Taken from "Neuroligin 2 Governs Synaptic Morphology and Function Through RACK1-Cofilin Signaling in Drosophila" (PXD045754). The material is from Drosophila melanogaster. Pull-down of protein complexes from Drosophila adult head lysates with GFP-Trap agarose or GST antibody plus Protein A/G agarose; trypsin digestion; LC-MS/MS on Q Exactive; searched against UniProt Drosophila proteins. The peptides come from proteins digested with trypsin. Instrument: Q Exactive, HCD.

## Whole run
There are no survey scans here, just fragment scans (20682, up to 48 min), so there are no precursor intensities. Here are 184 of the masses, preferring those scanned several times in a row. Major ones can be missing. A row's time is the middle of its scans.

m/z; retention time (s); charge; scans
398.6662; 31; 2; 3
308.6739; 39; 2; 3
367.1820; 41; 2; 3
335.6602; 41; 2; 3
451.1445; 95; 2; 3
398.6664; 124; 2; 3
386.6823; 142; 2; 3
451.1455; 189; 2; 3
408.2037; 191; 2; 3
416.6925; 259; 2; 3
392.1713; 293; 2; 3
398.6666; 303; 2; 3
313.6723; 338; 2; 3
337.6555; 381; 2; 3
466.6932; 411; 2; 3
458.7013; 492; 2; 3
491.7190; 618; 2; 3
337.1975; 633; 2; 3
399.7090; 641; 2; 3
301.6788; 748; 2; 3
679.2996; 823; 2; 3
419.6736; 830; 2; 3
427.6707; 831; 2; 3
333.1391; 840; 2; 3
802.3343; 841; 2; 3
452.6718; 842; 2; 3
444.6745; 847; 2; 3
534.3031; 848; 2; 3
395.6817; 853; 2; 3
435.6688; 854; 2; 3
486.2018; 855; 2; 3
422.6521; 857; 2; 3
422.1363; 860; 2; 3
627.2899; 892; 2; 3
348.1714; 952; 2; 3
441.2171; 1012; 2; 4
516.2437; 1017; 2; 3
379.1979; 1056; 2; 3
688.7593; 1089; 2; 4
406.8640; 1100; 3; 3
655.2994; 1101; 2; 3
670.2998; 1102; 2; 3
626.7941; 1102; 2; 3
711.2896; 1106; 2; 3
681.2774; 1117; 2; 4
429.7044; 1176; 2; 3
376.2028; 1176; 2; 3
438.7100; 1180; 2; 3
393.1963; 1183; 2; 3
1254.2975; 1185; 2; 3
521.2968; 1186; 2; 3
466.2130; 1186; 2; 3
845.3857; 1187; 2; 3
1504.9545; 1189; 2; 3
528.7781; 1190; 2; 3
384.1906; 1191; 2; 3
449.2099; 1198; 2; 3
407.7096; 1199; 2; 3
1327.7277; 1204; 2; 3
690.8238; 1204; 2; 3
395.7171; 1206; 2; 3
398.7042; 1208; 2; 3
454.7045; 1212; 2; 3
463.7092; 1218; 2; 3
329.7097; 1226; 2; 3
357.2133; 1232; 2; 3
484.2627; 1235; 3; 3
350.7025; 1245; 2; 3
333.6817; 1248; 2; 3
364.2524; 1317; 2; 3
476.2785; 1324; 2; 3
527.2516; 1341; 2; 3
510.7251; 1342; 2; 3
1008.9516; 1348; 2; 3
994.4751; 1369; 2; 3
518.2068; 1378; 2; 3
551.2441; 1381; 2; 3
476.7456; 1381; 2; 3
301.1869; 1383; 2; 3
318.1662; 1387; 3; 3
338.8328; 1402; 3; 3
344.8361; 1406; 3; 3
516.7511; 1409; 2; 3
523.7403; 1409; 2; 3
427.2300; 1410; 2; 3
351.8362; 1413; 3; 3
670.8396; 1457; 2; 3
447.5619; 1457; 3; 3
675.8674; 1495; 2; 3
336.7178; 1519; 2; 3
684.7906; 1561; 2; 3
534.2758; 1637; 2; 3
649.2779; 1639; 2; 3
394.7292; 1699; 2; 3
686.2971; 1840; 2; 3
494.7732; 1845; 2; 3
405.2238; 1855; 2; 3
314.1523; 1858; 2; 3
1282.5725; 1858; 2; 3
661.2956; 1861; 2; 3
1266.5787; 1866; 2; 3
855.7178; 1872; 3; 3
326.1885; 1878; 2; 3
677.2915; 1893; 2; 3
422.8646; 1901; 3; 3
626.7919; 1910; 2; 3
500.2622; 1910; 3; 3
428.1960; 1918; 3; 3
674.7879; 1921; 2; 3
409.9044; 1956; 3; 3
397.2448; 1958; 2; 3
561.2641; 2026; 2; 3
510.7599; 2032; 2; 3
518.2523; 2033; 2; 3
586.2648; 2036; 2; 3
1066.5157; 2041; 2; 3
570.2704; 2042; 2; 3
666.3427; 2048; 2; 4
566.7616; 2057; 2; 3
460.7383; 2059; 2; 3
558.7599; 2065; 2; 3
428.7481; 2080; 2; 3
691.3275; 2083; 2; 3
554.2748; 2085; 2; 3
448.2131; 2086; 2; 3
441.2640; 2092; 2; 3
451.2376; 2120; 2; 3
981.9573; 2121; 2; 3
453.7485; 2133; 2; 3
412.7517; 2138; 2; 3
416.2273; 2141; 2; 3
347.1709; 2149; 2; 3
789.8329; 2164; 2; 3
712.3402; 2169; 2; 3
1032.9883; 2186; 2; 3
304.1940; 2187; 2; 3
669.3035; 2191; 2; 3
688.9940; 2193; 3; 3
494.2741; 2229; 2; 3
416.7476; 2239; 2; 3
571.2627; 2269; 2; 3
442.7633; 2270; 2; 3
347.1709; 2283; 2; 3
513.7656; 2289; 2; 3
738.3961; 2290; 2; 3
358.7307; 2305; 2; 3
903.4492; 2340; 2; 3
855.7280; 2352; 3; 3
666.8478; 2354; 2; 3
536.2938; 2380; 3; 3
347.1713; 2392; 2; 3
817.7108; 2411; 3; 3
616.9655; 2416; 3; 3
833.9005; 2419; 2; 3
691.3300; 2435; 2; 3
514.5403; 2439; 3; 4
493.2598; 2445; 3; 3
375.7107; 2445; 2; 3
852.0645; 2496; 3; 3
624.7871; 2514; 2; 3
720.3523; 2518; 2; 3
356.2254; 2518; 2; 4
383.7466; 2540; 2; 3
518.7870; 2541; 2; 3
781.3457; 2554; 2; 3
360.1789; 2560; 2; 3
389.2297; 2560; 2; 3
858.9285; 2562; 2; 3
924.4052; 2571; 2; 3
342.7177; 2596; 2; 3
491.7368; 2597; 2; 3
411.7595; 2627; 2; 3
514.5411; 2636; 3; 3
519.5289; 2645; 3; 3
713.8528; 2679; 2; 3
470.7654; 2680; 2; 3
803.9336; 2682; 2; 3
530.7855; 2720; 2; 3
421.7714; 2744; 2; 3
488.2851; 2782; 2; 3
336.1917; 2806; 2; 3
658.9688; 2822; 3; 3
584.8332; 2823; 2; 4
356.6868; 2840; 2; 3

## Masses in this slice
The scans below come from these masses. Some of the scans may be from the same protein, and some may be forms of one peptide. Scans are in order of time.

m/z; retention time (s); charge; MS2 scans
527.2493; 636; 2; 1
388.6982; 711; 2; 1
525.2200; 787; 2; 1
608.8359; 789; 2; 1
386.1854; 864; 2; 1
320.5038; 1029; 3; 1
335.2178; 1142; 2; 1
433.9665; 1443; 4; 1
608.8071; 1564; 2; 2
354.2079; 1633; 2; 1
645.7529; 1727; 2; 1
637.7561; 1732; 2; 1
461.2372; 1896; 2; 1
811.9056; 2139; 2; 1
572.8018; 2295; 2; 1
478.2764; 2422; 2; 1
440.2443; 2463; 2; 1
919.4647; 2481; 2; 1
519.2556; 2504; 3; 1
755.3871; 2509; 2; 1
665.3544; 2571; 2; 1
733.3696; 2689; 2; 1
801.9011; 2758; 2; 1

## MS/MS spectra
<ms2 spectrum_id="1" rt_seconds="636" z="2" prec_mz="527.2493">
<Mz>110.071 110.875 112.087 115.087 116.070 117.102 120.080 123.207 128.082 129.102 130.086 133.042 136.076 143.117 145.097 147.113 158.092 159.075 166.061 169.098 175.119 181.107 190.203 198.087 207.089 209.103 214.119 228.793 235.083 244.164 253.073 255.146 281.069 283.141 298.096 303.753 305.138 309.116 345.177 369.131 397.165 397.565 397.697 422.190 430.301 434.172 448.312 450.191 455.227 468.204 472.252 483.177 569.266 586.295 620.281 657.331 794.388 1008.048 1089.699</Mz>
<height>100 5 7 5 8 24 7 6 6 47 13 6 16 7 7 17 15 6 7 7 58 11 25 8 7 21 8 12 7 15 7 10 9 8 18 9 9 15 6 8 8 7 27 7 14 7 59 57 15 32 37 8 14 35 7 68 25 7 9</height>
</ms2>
Peak identities: y_1 +R 175.119, y_4 +PAE 472.252, y_5 +N 586.295, y_6 +A 657.331, y_7 +H 794.388, y_7^2 397.697, b_3 +VC(cam)H 397.165, b_4 +A 468.204, y_1-NH3 158.092, y_4-NH3 455.227, y_5-NH3 569.266, b_4-H2O 450.191, int(PA) 169.098, int(HA-CO) 181.107, int(HA) 209.103, int(ANP) 283.141, int(C(cam)H) 298.096, int(C(cam)HA) 369.131, int(C(cam)HAN) 483.177, immonium H 110.071, immonium R-NH3 112.087, immonium C(cam) 133.042
Best hit: VC(cam)HANPAER - near certain

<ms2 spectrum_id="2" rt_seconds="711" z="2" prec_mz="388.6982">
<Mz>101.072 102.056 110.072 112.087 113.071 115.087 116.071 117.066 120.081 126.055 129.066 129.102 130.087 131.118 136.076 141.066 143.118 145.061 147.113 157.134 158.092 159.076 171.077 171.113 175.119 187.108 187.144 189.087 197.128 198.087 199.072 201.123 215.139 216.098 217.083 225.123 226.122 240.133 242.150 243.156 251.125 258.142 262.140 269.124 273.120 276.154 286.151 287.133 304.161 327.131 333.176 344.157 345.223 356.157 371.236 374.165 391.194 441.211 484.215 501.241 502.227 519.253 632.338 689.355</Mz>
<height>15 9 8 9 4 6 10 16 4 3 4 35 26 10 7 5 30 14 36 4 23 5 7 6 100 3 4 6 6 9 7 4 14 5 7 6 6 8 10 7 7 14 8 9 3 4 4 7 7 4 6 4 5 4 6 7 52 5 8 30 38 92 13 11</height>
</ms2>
Peak identities: y_1 +R 175.119, y_2 +E 304.161, y_3 +S 391.194, y_4 +Q 519.253, y_5 +I 632.338, y_6 +G 689.355, b_2 +SG 145.061, b_3 +I 258.142, y_1-NH3 158.092, y_2-H2O 286.151, y_2-NH3 287.133, y_3-NH3 374.165, y_4-H2O 501.241, y_4-NH3 502.227, y_4-H2O^2 251.125, b_3-H2O 240.133, a_2 117.066, int(GI-CO) 143.118, int(GI) 171.113, int(SE-CO) 189.087, int(QS-H2O) 198.087, int(SE-H2O) 199.072, int(QS) 216.098, int(SE) 217.083, int(IQ) 242.150, immonium Q 101.072, immonium E 102.056, immonium R-NH3 112.087
Best hit: SGIQSER - near certain

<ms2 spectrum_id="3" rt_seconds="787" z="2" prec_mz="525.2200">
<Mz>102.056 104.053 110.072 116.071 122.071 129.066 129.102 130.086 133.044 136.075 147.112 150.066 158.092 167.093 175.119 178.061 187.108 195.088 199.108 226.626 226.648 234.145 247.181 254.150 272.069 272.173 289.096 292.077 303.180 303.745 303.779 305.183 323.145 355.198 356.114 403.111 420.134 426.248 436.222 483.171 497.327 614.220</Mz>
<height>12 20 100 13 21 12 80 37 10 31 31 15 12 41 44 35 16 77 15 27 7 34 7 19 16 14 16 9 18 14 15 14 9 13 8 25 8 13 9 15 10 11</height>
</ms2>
Peak identities: y_1 +K 147.112, y_2 +S 234.145, y_3 +A 305.183, y_4 +M 436.222, b_2 +GH 195.088, b_3 +Q 323.145, b_4 +C(cam) 483.171, b_5 +M 614.220, y_1-H2O 129.102, y_1-NH3 130.086, a_2 167.093, int(QC(cam)) 289.096, int(C(cam)M) 292.077, int(QC(cam)M) 420.134, immonium M 104.053, immonium H 110.072, immonium C(cam) 133.044
Best hit: GHQC(cam)MMASK - near certain

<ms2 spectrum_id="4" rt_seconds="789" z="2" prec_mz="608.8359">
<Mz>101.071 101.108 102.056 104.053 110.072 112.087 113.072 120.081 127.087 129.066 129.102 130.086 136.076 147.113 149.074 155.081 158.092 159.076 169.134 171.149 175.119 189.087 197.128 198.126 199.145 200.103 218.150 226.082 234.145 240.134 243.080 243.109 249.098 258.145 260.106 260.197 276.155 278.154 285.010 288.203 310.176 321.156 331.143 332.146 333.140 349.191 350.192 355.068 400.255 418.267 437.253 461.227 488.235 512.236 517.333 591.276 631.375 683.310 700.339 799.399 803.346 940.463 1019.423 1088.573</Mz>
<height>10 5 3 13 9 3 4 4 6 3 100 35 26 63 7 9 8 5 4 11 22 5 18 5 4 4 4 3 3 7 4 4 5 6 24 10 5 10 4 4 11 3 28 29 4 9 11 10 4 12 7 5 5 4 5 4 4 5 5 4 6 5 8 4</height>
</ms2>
Peak identities: y_1 +K 147.113, y_2 +I 260.197, y_4 +GT 418.267, y_5 +V 517.333, y_6 +N 631.375, y_10 1088.573, b_6 700.339, b_7 +V 799.399, y_1-H2O 129.102, y_1-NH3 130.086, y_4-H2O 400.255, b_2-H2O 198.126, b_6-NH3 683.310, b_9-NH3 940.463, a_1 101.108, int(VGT-H2O) 240.134, int(VGT) 258.145, immonium Q 101.071
Best hit: KSNQQNVGTIK - near certain

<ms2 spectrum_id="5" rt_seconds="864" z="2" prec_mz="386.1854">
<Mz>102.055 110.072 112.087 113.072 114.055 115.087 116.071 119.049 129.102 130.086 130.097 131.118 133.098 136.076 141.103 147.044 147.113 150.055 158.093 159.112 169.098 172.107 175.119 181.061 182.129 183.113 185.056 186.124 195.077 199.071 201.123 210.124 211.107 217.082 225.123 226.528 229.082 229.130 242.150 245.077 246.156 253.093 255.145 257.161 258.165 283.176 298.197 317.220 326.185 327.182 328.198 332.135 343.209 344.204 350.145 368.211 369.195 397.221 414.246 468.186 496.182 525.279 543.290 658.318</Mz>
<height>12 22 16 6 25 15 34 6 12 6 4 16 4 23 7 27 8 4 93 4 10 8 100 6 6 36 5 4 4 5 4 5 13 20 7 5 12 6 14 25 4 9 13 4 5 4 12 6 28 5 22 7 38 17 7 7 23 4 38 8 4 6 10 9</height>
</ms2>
Peak identities: y_1 +R 175.119, y_2 +A 246.156, y_3 +P 343.209, y_4 +A 414.246, y_5 +E 543.290, y_6 +D 658.318, b_1 +(ac)-A 114.055, b_2 +D 229.082, y_1-NH3 158.093, y_2-NH3 229.130, y_3-NH3 326.185, y_4-NH3 397.221, y_5-H2O 525.279, int(AP-CO) 141.103, int(AP) 169.098, int(DE-CO) 217.082, int(DE) 245.077, immonium E 102.055, immonium R-NH3 112.087
Best hit: (ac)-ADEAPAR - near certain

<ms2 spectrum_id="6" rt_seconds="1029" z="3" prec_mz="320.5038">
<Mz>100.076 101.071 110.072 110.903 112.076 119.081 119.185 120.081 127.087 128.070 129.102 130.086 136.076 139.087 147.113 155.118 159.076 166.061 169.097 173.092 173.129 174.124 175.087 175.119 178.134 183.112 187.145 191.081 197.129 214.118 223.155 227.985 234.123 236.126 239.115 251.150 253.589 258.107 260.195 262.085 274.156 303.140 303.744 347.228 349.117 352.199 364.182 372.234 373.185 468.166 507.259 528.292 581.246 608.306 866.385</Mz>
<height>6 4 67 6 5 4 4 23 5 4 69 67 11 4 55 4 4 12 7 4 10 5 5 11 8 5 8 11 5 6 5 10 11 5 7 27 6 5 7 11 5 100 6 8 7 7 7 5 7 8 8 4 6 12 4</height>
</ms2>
Peak identities: y_1 +K 147.113, y_2 +I 260.195, y_3 +S 347.228, y_4 +C(cam) 507.259, y_5 +T 608.306, y_6^2 +H 373.185, b_3 +TLH 352.199, y_1-H2O 129.102, y_1-NH3 130.086, y_6-H2O^2 364.182, b_2-H2O 197.129, a_2 187.145, int(TC(cam)S) 349.117, immonium H 110.072
Best hit: TLHTC(cam)SIK - near certain

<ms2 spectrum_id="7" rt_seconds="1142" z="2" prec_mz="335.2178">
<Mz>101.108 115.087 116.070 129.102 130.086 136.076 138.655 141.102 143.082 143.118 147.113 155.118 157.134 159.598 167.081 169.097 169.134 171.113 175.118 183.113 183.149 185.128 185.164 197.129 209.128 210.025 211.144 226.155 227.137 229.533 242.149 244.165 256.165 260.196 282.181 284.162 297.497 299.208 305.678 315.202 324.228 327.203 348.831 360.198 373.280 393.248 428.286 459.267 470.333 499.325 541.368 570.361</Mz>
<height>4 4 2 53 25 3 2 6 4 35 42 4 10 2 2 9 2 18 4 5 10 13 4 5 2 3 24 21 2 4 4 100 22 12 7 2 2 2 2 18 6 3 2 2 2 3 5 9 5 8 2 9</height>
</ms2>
Peak identities: y_1 +K 147.113, y_2 +P 244.165, y_3 +A 315.202, y_4 +L 428.286, y_5 +A 499.325, y_6 +A 570.361, b_2 +VA 171.113, b_3 +A 242.149, y_1-H2O 129.102, y_1-NH3 130.086, y_2-H2O 226.155, y_2-NH3 227.137, a_2 143.118, int(AA-CO) 115.087, int(AP-CO) 141.102, int(AA) 143.082, int(AL-CO) 157.134, int(AP) 169.097, int(AL) 185.128, int(AAL) 256.165, int(LAP) 282.181, int(AALA) 327.203, immonium K 101.108
Best hit: VAALAPK - near certain

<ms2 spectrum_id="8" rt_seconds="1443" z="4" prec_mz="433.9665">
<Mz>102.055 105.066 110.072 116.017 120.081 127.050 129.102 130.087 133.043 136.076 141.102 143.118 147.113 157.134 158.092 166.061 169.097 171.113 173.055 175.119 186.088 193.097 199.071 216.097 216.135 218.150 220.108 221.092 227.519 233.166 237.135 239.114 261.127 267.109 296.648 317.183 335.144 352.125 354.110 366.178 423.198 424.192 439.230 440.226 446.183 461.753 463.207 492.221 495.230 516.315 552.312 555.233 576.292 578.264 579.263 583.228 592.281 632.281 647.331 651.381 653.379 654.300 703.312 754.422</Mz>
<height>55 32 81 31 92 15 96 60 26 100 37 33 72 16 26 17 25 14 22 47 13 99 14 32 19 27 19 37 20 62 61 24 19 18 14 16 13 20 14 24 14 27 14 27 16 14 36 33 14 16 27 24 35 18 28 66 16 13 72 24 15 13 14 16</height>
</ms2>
Peak identities: y_1 +K 147.113, y_2 +A 218.150, y_5 +NAL 516.315, y_6 +H 653.379, y_7 +T 754.422, b_2 +VH 237.135, b_3 +E 366.178, b_4 +G 423.198, b_5 +C(cam) 583.228, y_1-H2O 129.102, y_1-NH3 130.087, a_5 555.233, int(ATHN) 424.192, int(PATHNA) 592.281, immonium E 102.055, immonium H 110.072, immonium C(cam) 133.043
Best hit: VHEGC(cam)VEPATHNALAK - near certain

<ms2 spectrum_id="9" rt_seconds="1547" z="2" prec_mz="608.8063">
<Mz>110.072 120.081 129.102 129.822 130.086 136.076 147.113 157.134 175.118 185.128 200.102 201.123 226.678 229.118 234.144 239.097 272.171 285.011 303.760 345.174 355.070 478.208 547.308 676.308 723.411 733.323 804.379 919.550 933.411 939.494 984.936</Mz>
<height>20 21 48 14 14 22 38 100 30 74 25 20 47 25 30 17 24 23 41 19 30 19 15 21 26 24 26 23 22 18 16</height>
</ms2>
Peak identities: y_1 +K 147.113, y_2 +S 234.144, y_4 +DE 478.208, y_6 +PT 676.308, y_7 +G 733.323, y_8 +A 804.379, y_9 +E 933.411, b_2 +AL 185.128, y_1-H2O 129.102, y_1-NH3 130.086, y_3-H2O 345.174, a_2 157.134, int(VE-CO) 201.123, int(VE) 229.118
Best hit: ALVEAGPTDESK - near certain

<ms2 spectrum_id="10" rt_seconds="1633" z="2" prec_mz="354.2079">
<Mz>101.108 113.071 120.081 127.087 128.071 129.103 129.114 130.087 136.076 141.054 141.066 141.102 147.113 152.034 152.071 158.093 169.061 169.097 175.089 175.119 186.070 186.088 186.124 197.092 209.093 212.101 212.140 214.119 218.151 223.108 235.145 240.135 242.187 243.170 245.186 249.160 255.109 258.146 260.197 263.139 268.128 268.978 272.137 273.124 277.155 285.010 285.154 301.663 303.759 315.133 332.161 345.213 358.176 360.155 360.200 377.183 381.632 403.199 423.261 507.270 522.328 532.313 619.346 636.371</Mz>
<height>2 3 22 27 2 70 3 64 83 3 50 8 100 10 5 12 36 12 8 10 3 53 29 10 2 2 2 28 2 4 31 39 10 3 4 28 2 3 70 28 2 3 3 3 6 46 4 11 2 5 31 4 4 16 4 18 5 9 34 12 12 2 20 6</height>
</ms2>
Peak identities: -
Best hit: none found

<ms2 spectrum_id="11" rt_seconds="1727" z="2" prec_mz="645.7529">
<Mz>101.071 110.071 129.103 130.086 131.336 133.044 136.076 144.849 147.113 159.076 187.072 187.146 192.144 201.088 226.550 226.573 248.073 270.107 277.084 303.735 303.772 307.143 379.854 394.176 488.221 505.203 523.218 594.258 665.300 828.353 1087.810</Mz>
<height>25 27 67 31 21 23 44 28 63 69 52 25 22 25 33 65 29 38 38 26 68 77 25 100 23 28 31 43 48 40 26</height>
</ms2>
Peak identities: y_1 +K 147.113, y_2 +C(cam) 307.143, y_3 +S 394.176, y_4 +E 523.218, y_5 +A 594.258, y_6 +A 665.300, y_7 +Y 828.353, b_2 +DA 187.072, y_1-H2O 129.103, y_1-NH3 130.086, y_4-H2O 505.203, b_3-CH4SO 270.107, a_2 159.076, int(AE) 201.088, int(M(ox)E) 277.084, immonium C(cam) 133.044, immonium Y 136.076
Best hit: DAM(ox)EYAAESC(cam)K - near certain

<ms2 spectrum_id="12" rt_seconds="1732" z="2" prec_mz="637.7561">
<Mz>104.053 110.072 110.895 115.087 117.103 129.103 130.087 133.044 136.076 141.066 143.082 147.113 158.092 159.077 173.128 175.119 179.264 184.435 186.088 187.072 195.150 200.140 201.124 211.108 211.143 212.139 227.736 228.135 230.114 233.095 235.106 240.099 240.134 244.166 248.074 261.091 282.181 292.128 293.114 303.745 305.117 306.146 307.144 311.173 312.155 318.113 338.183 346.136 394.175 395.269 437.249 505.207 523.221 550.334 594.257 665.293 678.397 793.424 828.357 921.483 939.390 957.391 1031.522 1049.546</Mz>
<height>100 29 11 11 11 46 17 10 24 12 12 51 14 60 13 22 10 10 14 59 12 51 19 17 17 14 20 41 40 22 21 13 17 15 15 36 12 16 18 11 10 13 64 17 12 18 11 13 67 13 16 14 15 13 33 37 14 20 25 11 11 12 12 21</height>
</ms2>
Against scan 11, this peptide measures about 15.99 Da lighter. Recurring here: scan 11's b_2, y_1, y_2, y_3, y_4, y_5, y_6 and y_7.
Peak identities: y_1 +K 147.113, y_2 +C(cam) 307.144, y_3 +S 394.175, y_4 +E 523.221, y_5 +A 594.257, y_6 +A 665.293, y_7 +Y 828.357, y_8 +E 957.391, b_2 +DA 187.072, b_3 +M 318.113, y_1-H2O 129.103, y_1-NH3 130.087, y_4-H2O 505.207, y_8-H2O 939.390, a_2 159.077, int(AA-CO) 115.087, int(AA) 143.082, int(ME-CO) 233.095, int(YA) 235.106, int(ME) 261.091, int(EY) 293.114, int(YAA) 306.146, immonium M 104.053, immonium C(cam) 133.044, immonium Y 136.076
Best hit: DAMEYAAESC(cam)K - near certain

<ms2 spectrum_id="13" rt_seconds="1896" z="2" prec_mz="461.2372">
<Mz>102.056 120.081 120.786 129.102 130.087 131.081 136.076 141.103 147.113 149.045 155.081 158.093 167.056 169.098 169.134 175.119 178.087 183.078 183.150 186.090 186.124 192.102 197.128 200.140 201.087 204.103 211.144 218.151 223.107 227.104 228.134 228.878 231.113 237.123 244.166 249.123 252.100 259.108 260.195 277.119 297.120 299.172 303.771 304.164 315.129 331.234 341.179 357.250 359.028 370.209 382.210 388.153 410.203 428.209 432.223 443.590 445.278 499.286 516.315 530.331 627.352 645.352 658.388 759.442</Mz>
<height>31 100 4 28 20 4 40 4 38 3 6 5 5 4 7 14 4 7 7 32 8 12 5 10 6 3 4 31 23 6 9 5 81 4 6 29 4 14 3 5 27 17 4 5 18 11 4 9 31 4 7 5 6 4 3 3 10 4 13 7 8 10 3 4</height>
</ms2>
Peak identities: y_1 +K 147.113, y_2 +A 218.151, y_3 +L 331.234, y_4 +N 445.278, y_5 +A 516.315, y_6 +E 645.352, b_2 +EF 277.119, y_1-H2O 129.102, y_1-NH3 130.087, y_2-H2O 200.140, y_5-NH3 499.286, y_6-H2O 627.352, b_2-H2O 259.108, b_3-H2O 388.153, a_1 102.056, a_2 249.123, int(EAN-H2O) 297.120, int(ANL) 299.172, int(EAN) 315.129, int(ANLA) 370.209, immonium F 120.081
Best hit: EFEANLAK - near certain

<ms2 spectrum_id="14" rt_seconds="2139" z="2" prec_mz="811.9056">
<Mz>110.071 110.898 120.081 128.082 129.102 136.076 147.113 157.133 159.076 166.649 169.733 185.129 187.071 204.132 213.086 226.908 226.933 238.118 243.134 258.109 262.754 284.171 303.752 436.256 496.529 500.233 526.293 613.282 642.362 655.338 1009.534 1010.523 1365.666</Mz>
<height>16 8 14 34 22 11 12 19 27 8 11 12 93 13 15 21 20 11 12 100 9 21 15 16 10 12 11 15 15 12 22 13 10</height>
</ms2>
Peak identities: y_1 +K 147.113, y_2 +H 284.171, y_4 +EL 526.293, y_5 +E 655.338, y_9 1009.534, b_2 +DA 187.071, b_3 +A 258.109, b_5 +LE 500.233, y_1-H2O 129.102, a_2 159.076, int(AL-CO) 157.133, int(AL) 185.129, int(LE) 243.134, int(PGTVEE) 613.282, immonium H 110.071
Best hit: DAALENPGTVEELHK - near certain

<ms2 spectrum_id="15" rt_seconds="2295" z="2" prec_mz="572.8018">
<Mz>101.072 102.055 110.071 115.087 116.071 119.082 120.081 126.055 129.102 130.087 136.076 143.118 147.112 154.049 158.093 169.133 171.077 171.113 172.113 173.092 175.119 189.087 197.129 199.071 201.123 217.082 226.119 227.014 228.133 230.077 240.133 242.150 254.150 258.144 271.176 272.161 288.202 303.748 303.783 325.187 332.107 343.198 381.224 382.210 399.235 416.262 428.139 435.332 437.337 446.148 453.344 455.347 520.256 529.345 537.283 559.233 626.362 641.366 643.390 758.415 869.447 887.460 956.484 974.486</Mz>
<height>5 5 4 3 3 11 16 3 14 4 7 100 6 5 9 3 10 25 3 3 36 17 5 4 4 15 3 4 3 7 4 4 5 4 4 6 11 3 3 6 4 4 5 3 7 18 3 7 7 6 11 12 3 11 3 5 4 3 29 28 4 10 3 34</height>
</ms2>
Peak identities: y_1 +R 175.119, y_2 +L 288.202, y_3 +Q 416.262, y_4 +I 529.345, y_5 +N 643.390, y_6 +D 758.415, y_7 +E 887.460, y_8 +S 974.486, b_2 +GI 171.113, b_3 +S 258.144, y_1-NH3 158.093, y_2-NH3 271.176, y_3-NH3 399.235, y_5-NH3 626.362, y_7-H2O 869.447, y_8-H2O 956.484, b_3-H2O 240.133, a_2 143.118, int(SE-CO) 189.087, int(SE-H2O) 199.071, int(IS) 201.123, int(SE) 217.082, int(NI) 228.133, int(DN) 230.077, int(IQ) 242.150, int(SED) 332.107, int(SEDN) 446.148, immonium Q 101.072, immonium E 102.055
Best hit: GISEDNIQLR - near certain

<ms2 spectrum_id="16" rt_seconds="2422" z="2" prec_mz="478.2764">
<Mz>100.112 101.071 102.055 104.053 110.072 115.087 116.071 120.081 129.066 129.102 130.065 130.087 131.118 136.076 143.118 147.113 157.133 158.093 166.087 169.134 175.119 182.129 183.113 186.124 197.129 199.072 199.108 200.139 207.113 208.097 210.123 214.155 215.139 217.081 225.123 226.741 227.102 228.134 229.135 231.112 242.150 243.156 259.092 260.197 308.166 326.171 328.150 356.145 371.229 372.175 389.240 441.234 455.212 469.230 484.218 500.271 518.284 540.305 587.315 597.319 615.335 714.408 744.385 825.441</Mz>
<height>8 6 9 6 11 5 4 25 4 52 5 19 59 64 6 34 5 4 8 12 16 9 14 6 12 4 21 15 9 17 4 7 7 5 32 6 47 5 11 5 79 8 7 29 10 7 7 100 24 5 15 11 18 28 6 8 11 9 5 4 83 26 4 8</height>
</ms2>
Peak identities: y_1 +K 147.113, y_2 +L 260.197, y_3 +E 389.240, y_4 +E 518.284, y_5 +P 615.335, y_6 +V 714.408, b_2 +IQ 242.150, y_1-H2O 129.102, y_1-NH3 130.087, y_3-H2O 371.229, y_4-H2O 500.271, y_5-H2O 597.319, y_7-NH3 825.441, b_2-NH3 225.123, a_2 214.155, int(VPE) 326.171, int(PEE) 356.145, int(EEL) 372.175, int(VPEE) 455.212, int(PEEL) 469.230, immonium Q 101.071, immonium E 102.055
Best hit: IQVPEELK - near certain

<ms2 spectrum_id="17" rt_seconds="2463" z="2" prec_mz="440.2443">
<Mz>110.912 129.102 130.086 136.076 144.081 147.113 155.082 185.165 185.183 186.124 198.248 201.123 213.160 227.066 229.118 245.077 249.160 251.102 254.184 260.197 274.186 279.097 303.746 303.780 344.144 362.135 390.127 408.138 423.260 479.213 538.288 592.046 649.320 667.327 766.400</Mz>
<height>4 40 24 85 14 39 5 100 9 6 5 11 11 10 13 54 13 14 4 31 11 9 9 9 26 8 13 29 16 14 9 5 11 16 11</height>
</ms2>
Peak identities: y_1 +K 147.113, y_2 +L 260.197, y_3 +Y 423.260, y_4 +D 538.288, y_5 +E 667.327, y_6 +V 766.400, b_2 +LV 213.160, y_1-H2O 129.102, y_1-NH3 130.086, y_5-H2O 649.320, a_2 185.165, int(VE-CO) 201.123, int(ED-H2O) 227.066, int(VE) 229.118, int(ED) 245.077, int(DY-CO) 251.102, int(DY) 279.097, int(VED) 344.144, int(EDY-H2O) 390.127, int(EDY) 408.138, immonium Y 136.076
Best hit: LVEDYLK - near certain

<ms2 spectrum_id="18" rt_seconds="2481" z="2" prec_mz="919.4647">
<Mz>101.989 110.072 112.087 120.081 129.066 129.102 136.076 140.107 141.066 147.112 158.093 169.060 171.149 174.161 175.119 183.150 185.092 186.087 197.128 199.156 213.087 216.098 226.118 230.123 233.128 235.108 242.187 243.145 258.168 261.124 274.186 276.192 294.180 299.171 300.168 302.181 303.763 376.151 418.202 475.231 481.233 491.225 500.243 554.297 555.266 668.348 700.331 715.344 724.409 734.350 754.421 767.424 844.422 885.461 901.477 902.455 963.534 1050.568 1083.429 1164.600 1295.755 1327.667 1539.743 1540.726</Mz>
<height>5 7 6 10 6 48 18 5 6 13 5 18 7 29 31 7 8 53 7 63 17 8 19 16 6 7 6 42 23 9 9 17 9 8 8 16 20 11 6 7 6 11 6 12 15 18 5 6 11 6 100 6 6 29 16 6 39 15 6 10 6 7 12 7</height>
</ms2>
Peak identities: y_1 +R 175.119, y_3 +NE 418.202, y_4 +H 555.266, y_5 +L 668.348, y_6 +V 767.424, y_8 +PV 963.534, y_9 +S 1050.568, y_10 +N 1164.600, y_11 +Y 1327.667, y_13 +PD 1539.743, b_2 +GQ 186.087, b_3 +L 299.171, b_2-NH3 169.060, a_2 158.093, int(PDY) 376.151, immonium H 110.072, immonium R-NH3 112.087, immonium Y 136.076
Best hit: GQLPDYNSPVVLHNER - near certain

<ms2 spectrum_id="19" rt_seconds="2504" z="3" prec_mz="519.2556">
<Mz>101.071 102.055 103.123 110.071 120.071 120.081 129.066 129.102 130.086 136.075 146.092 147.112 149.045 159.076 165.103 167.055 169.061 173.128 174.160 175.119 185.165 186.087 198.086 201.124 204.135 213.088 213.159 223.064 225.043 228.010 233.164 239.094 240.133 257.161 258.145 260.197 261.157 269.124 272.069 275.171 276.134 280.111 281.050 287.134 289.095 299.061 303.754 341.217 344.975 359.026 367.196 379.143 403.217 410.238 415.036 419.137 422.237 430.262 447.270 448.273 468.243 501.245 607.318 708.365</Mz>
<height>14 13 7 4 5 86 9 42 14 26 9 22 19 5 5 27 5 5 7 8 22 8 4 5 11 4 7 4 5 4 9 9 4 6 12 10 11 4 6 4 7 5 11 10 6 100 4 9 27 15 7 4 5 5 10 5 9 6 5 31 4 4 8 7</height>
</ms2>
Peak identities: y_1 +K 147.112, y_2 +Q 275.171, y_3 +F 422.237, y_5 +GQ 607.318, y_6 +T 708.365, b_2 +VI 213.159, b_3 +Q 341.217, b_4 +C(cam) 501.245, y_1-H2O 129.102, y_1-NH3 130.086, y_2-H2O 257.161, y_2-NH3 258.145, a_2 185.165, int(TGQ-H2O) 269.124, int(TGQ) 287.134, int(C(cam)FA) 379.143, immonium Q 101.071, immonium E 102.055, immonium F 120.081
Best hit: VIQC(cam)FAETGQFQK - near certain

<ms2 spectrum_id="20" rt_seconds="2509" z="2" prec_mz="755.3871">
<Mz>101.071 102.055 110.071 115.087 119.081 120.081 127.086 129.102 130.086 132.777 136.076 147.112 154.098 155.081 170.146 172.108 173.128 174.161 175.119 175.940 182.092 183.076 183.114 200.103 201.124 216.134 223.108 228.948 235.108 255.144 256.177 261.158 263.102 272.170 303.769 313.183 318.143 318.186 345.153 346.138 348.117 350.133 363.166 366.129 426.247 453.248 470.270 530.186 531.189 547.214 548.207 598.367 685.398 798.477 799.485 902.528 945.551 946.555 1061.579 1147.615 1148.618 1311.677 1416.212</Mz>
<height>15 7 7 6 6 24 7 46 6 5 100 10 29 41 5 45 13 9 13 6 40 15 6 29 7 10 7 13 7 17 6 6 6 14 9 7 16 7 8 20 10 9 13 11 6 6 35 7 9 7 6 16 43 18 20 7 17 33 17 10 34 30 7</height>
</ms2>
Peak identities: y_1 +R 175.119, y_2 +P 272.170, y_4 +PT 470.270, y_5 +K 598.367, y_6 +S 685.398, y_7 +L 798.477, y_8 +F 945.551, y_10 +SD 1147.615, b_2 +QA 200.103, b_3 +Y 363.166, y_2-NH3 255.144, y_4-NH3 453.248, b_2-H2O 182.092, b_2-NH3 183.076, b_3-H2O 345.153, b_3-NH3 346.138, b_5-H2O 547.214, a_1 101.071, a_2 172.108, int(LS-CO) 173.128, int(LS-H2O) 183.114, int(LS) 201.124, int(SK) 216.134, int(AY) 235.108, int(FL) 261.158, int(DF) 263.102, int(YSD-H2O) 348.117, int(SDF) 350.133, int(YSD) 366.129, immonium F 120.081, immonium Y 136.076
Best hit: QAYSDFLSKPTPR - near certain

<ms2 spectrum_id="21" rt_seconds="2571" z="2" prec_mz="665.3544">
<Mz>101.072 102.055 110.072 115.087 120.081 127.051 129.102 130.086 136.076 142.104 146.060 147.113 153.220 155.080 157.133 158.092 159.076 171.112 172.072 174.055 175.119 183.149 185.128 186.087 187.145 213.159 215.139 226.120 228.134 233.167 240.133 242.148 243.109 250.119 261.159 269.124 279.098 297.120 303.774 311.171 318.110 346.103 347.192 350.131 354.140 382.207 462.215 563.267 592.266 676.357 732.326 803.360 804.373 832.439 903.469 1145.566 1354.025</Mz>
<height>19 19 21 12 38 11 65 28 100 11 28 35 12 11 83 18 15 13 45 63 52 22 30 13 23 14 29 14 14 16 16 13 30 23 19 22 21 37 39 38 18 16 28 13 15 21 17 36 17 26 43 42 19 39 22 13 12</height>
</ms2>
Peak identities: y_1 +K 147.113, y_3 +AE 347.192, y_4 +D 462.215, y_5 +T 563.267, y_6 +L 676.357, y_8 +GV 832.439, y_9 +A 903.469, y_12 +GNA 1145.566, b_2 +AL 185.128, b_3 +G 242.148, y_1-H2O 129.102, y_1-NH3 130.086, a_2 157.133, int(AGV) 228.134, int(GNA) 243.109, immonium E 102.055
Best hit: ALGNAAGVLTDAEK - near certain

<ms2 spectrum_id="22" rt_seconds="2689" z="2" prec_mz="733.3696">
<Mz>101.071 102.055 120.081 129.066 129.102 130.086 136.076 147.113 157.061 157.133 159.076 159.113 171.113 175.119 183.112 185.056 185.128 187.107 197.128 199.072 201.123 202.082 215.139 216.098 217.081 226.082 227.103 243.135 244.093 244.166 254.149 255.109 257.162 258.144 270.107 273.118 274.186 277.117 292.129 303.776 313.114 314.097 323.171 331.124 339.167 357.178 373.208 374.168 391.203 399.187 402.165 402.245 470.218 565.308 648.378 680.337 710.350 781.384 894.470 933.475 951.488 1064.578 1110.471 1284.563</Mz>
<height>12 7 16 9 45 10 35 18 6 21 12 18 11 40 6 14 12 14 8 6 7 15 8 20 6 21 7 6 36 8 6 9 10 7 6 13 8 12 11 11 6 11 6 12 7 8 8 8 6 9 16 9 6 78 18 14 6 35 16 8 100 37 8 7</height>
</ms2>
Peak identities: y_1 +R 175.119, y_2 +V 274.186, y_3 +Q 402.245, y_4 +Y 565.308, y_5 +D 680.337, y_6 +T 781.384, y_7 +L 894.470, y_8 +G 951.488, y_9 +L 1064.578, b_2 +AS 159.076, b_3 +N 273.118, b_4 +E 402.165, y_2-NH3 257.162, y_8-H2O 933.475, b_3-H2O 255.109, a_4 374.168, int(LG) 171.113, int(LT-H2O) 197.128, int(TD-H2O) 199.072, int(SN) 202.082, int(LT) 215.139, int(NE-CO) 216.098, int(TD) 217.081, int(NE-H2O) 226.082, int(EL) 243.135, int(NE) 244.093, int(YQ) 292.129, int(SNE-H2O) 313.114, int(SNE) 331.124, int(NEL-H2O) 339.167, int(NEL) 357.178, immonium Q 101.071, immonium E 102.055, immonium Y 136.076
Best hit: ASNELGLTDYQVR - near certain

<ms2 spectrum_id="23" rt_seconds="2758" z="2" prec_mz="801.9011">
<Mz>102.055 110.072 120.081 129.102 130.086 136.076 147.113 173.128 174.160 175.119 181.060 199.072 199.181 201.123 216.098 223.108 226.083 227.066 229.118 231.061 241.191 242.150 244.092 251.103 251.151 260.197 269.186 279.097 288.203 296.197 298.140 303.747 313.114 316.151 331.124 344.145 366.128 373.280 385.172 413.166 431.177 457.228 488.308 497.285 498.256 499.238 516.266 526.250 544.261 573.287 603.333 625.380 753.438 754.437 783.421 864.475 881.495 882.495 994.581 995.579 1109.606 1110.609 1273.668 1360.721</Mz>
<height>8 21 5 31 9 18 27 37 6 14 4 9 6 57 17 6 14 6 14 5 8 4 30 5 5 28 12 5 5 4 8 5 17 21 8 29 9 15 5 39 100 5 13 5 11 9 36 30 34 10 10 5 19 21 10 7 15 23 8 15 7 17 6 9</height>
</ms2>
Peak identities: y_1 +R 175.119, y_2 +L 288.203, y_5 +SHL 625.380, y_7 +GA 753.438, y_8 +Q 881.495, y_9 +I 994.581, y_10 +D 1109.606, b_2 +NE 244.092, b_3 +S 331.124, y_8-NH3 864.475, b_2-H2O 226.083, b_2-NH3 227.066, b_3-H2O 313.114, a_2 216.098, int(SYD) 366.128, immonium E 102.055, immonium H 110.072, immonium Y 136.076
Best hit: NESYDIQGASHLLR - near certain

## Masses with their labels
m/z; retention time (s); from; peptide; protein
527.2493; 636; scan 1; VC(cam)HANPAER; betaCOP
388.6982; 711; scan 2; SGIQSER; Nop60B
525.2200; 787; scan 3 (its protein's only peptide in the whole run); GHQC(cam)MMASK; Obp99c (rests on one peptide)
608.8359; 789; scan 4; KSNQQNVGTIK; RnrL
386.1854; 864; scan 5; (ac)-ADEAPAR; RpS2
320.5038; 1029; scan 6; TLHTC(cam)SIK; betaCOP
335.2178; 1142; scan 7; VAALAPK; Chc
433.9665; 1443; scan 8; VHEGC(cam)VEPATHNALAK; Chc
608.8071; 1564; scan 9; ALVEAGPTDESK; Hibch
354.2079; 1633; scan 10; not assigned; -
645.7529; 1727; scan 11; DAM(ox)EYAAESC(cam)K; Chc
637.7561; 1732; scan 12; DAMEYAAESC(cam)K; Chc
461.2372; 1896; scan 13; EFEANLAK; AIMP2
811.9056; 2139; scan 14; DAALENPGTVEELHK; Tom40
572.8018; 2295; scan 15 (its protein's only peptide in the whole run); GISEDNIQLR; Uncharacterized protein, isoform H (M9NFP8) (rests on one peptide)
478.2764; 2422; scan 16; IQVPEELK; Pka-R2
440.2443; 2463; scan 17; LVEDYLK; Fdh
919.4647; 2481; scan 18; GQLPDYNSPVVLHNER; 128up
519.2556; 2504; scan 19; VIQC(cam)FAETGQFQK; Chc
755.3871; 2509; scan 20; QAYSDFLSKPTPR; RpS2
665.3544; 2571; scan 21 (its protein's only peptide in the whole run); ALGNAAGVLTDAEK; RH07106p (Q9VFP0) (rests on one peptide)
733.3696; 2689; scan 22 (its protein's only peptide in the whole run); ASNELGLTDYQVR; Fas3 (rests on one peptide)
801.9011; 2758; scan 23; NESYDIQGASHLLR; UQCR-C2

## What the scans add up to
- Scans 1 and 6: 2 peptides of Coatomer subunit beta (betaCOP, P45437). These scans cover residues 232-240 and 383-390 of its 964 residues.
- Scans 5 and 20: 2 peptides of Small ribosomal subunit protein uS5 (RpS2, P31009). These scans cover residues 2-8 and 250-262 of its 267 residues.
- Scans 7, 8, 11, 12 and 19: 4 peptides of Clathrin heavy chain (Chc, P29742). These scans cover residues 383-389, 489-501, 867-882 and 1537-1547 of its 1678 residues.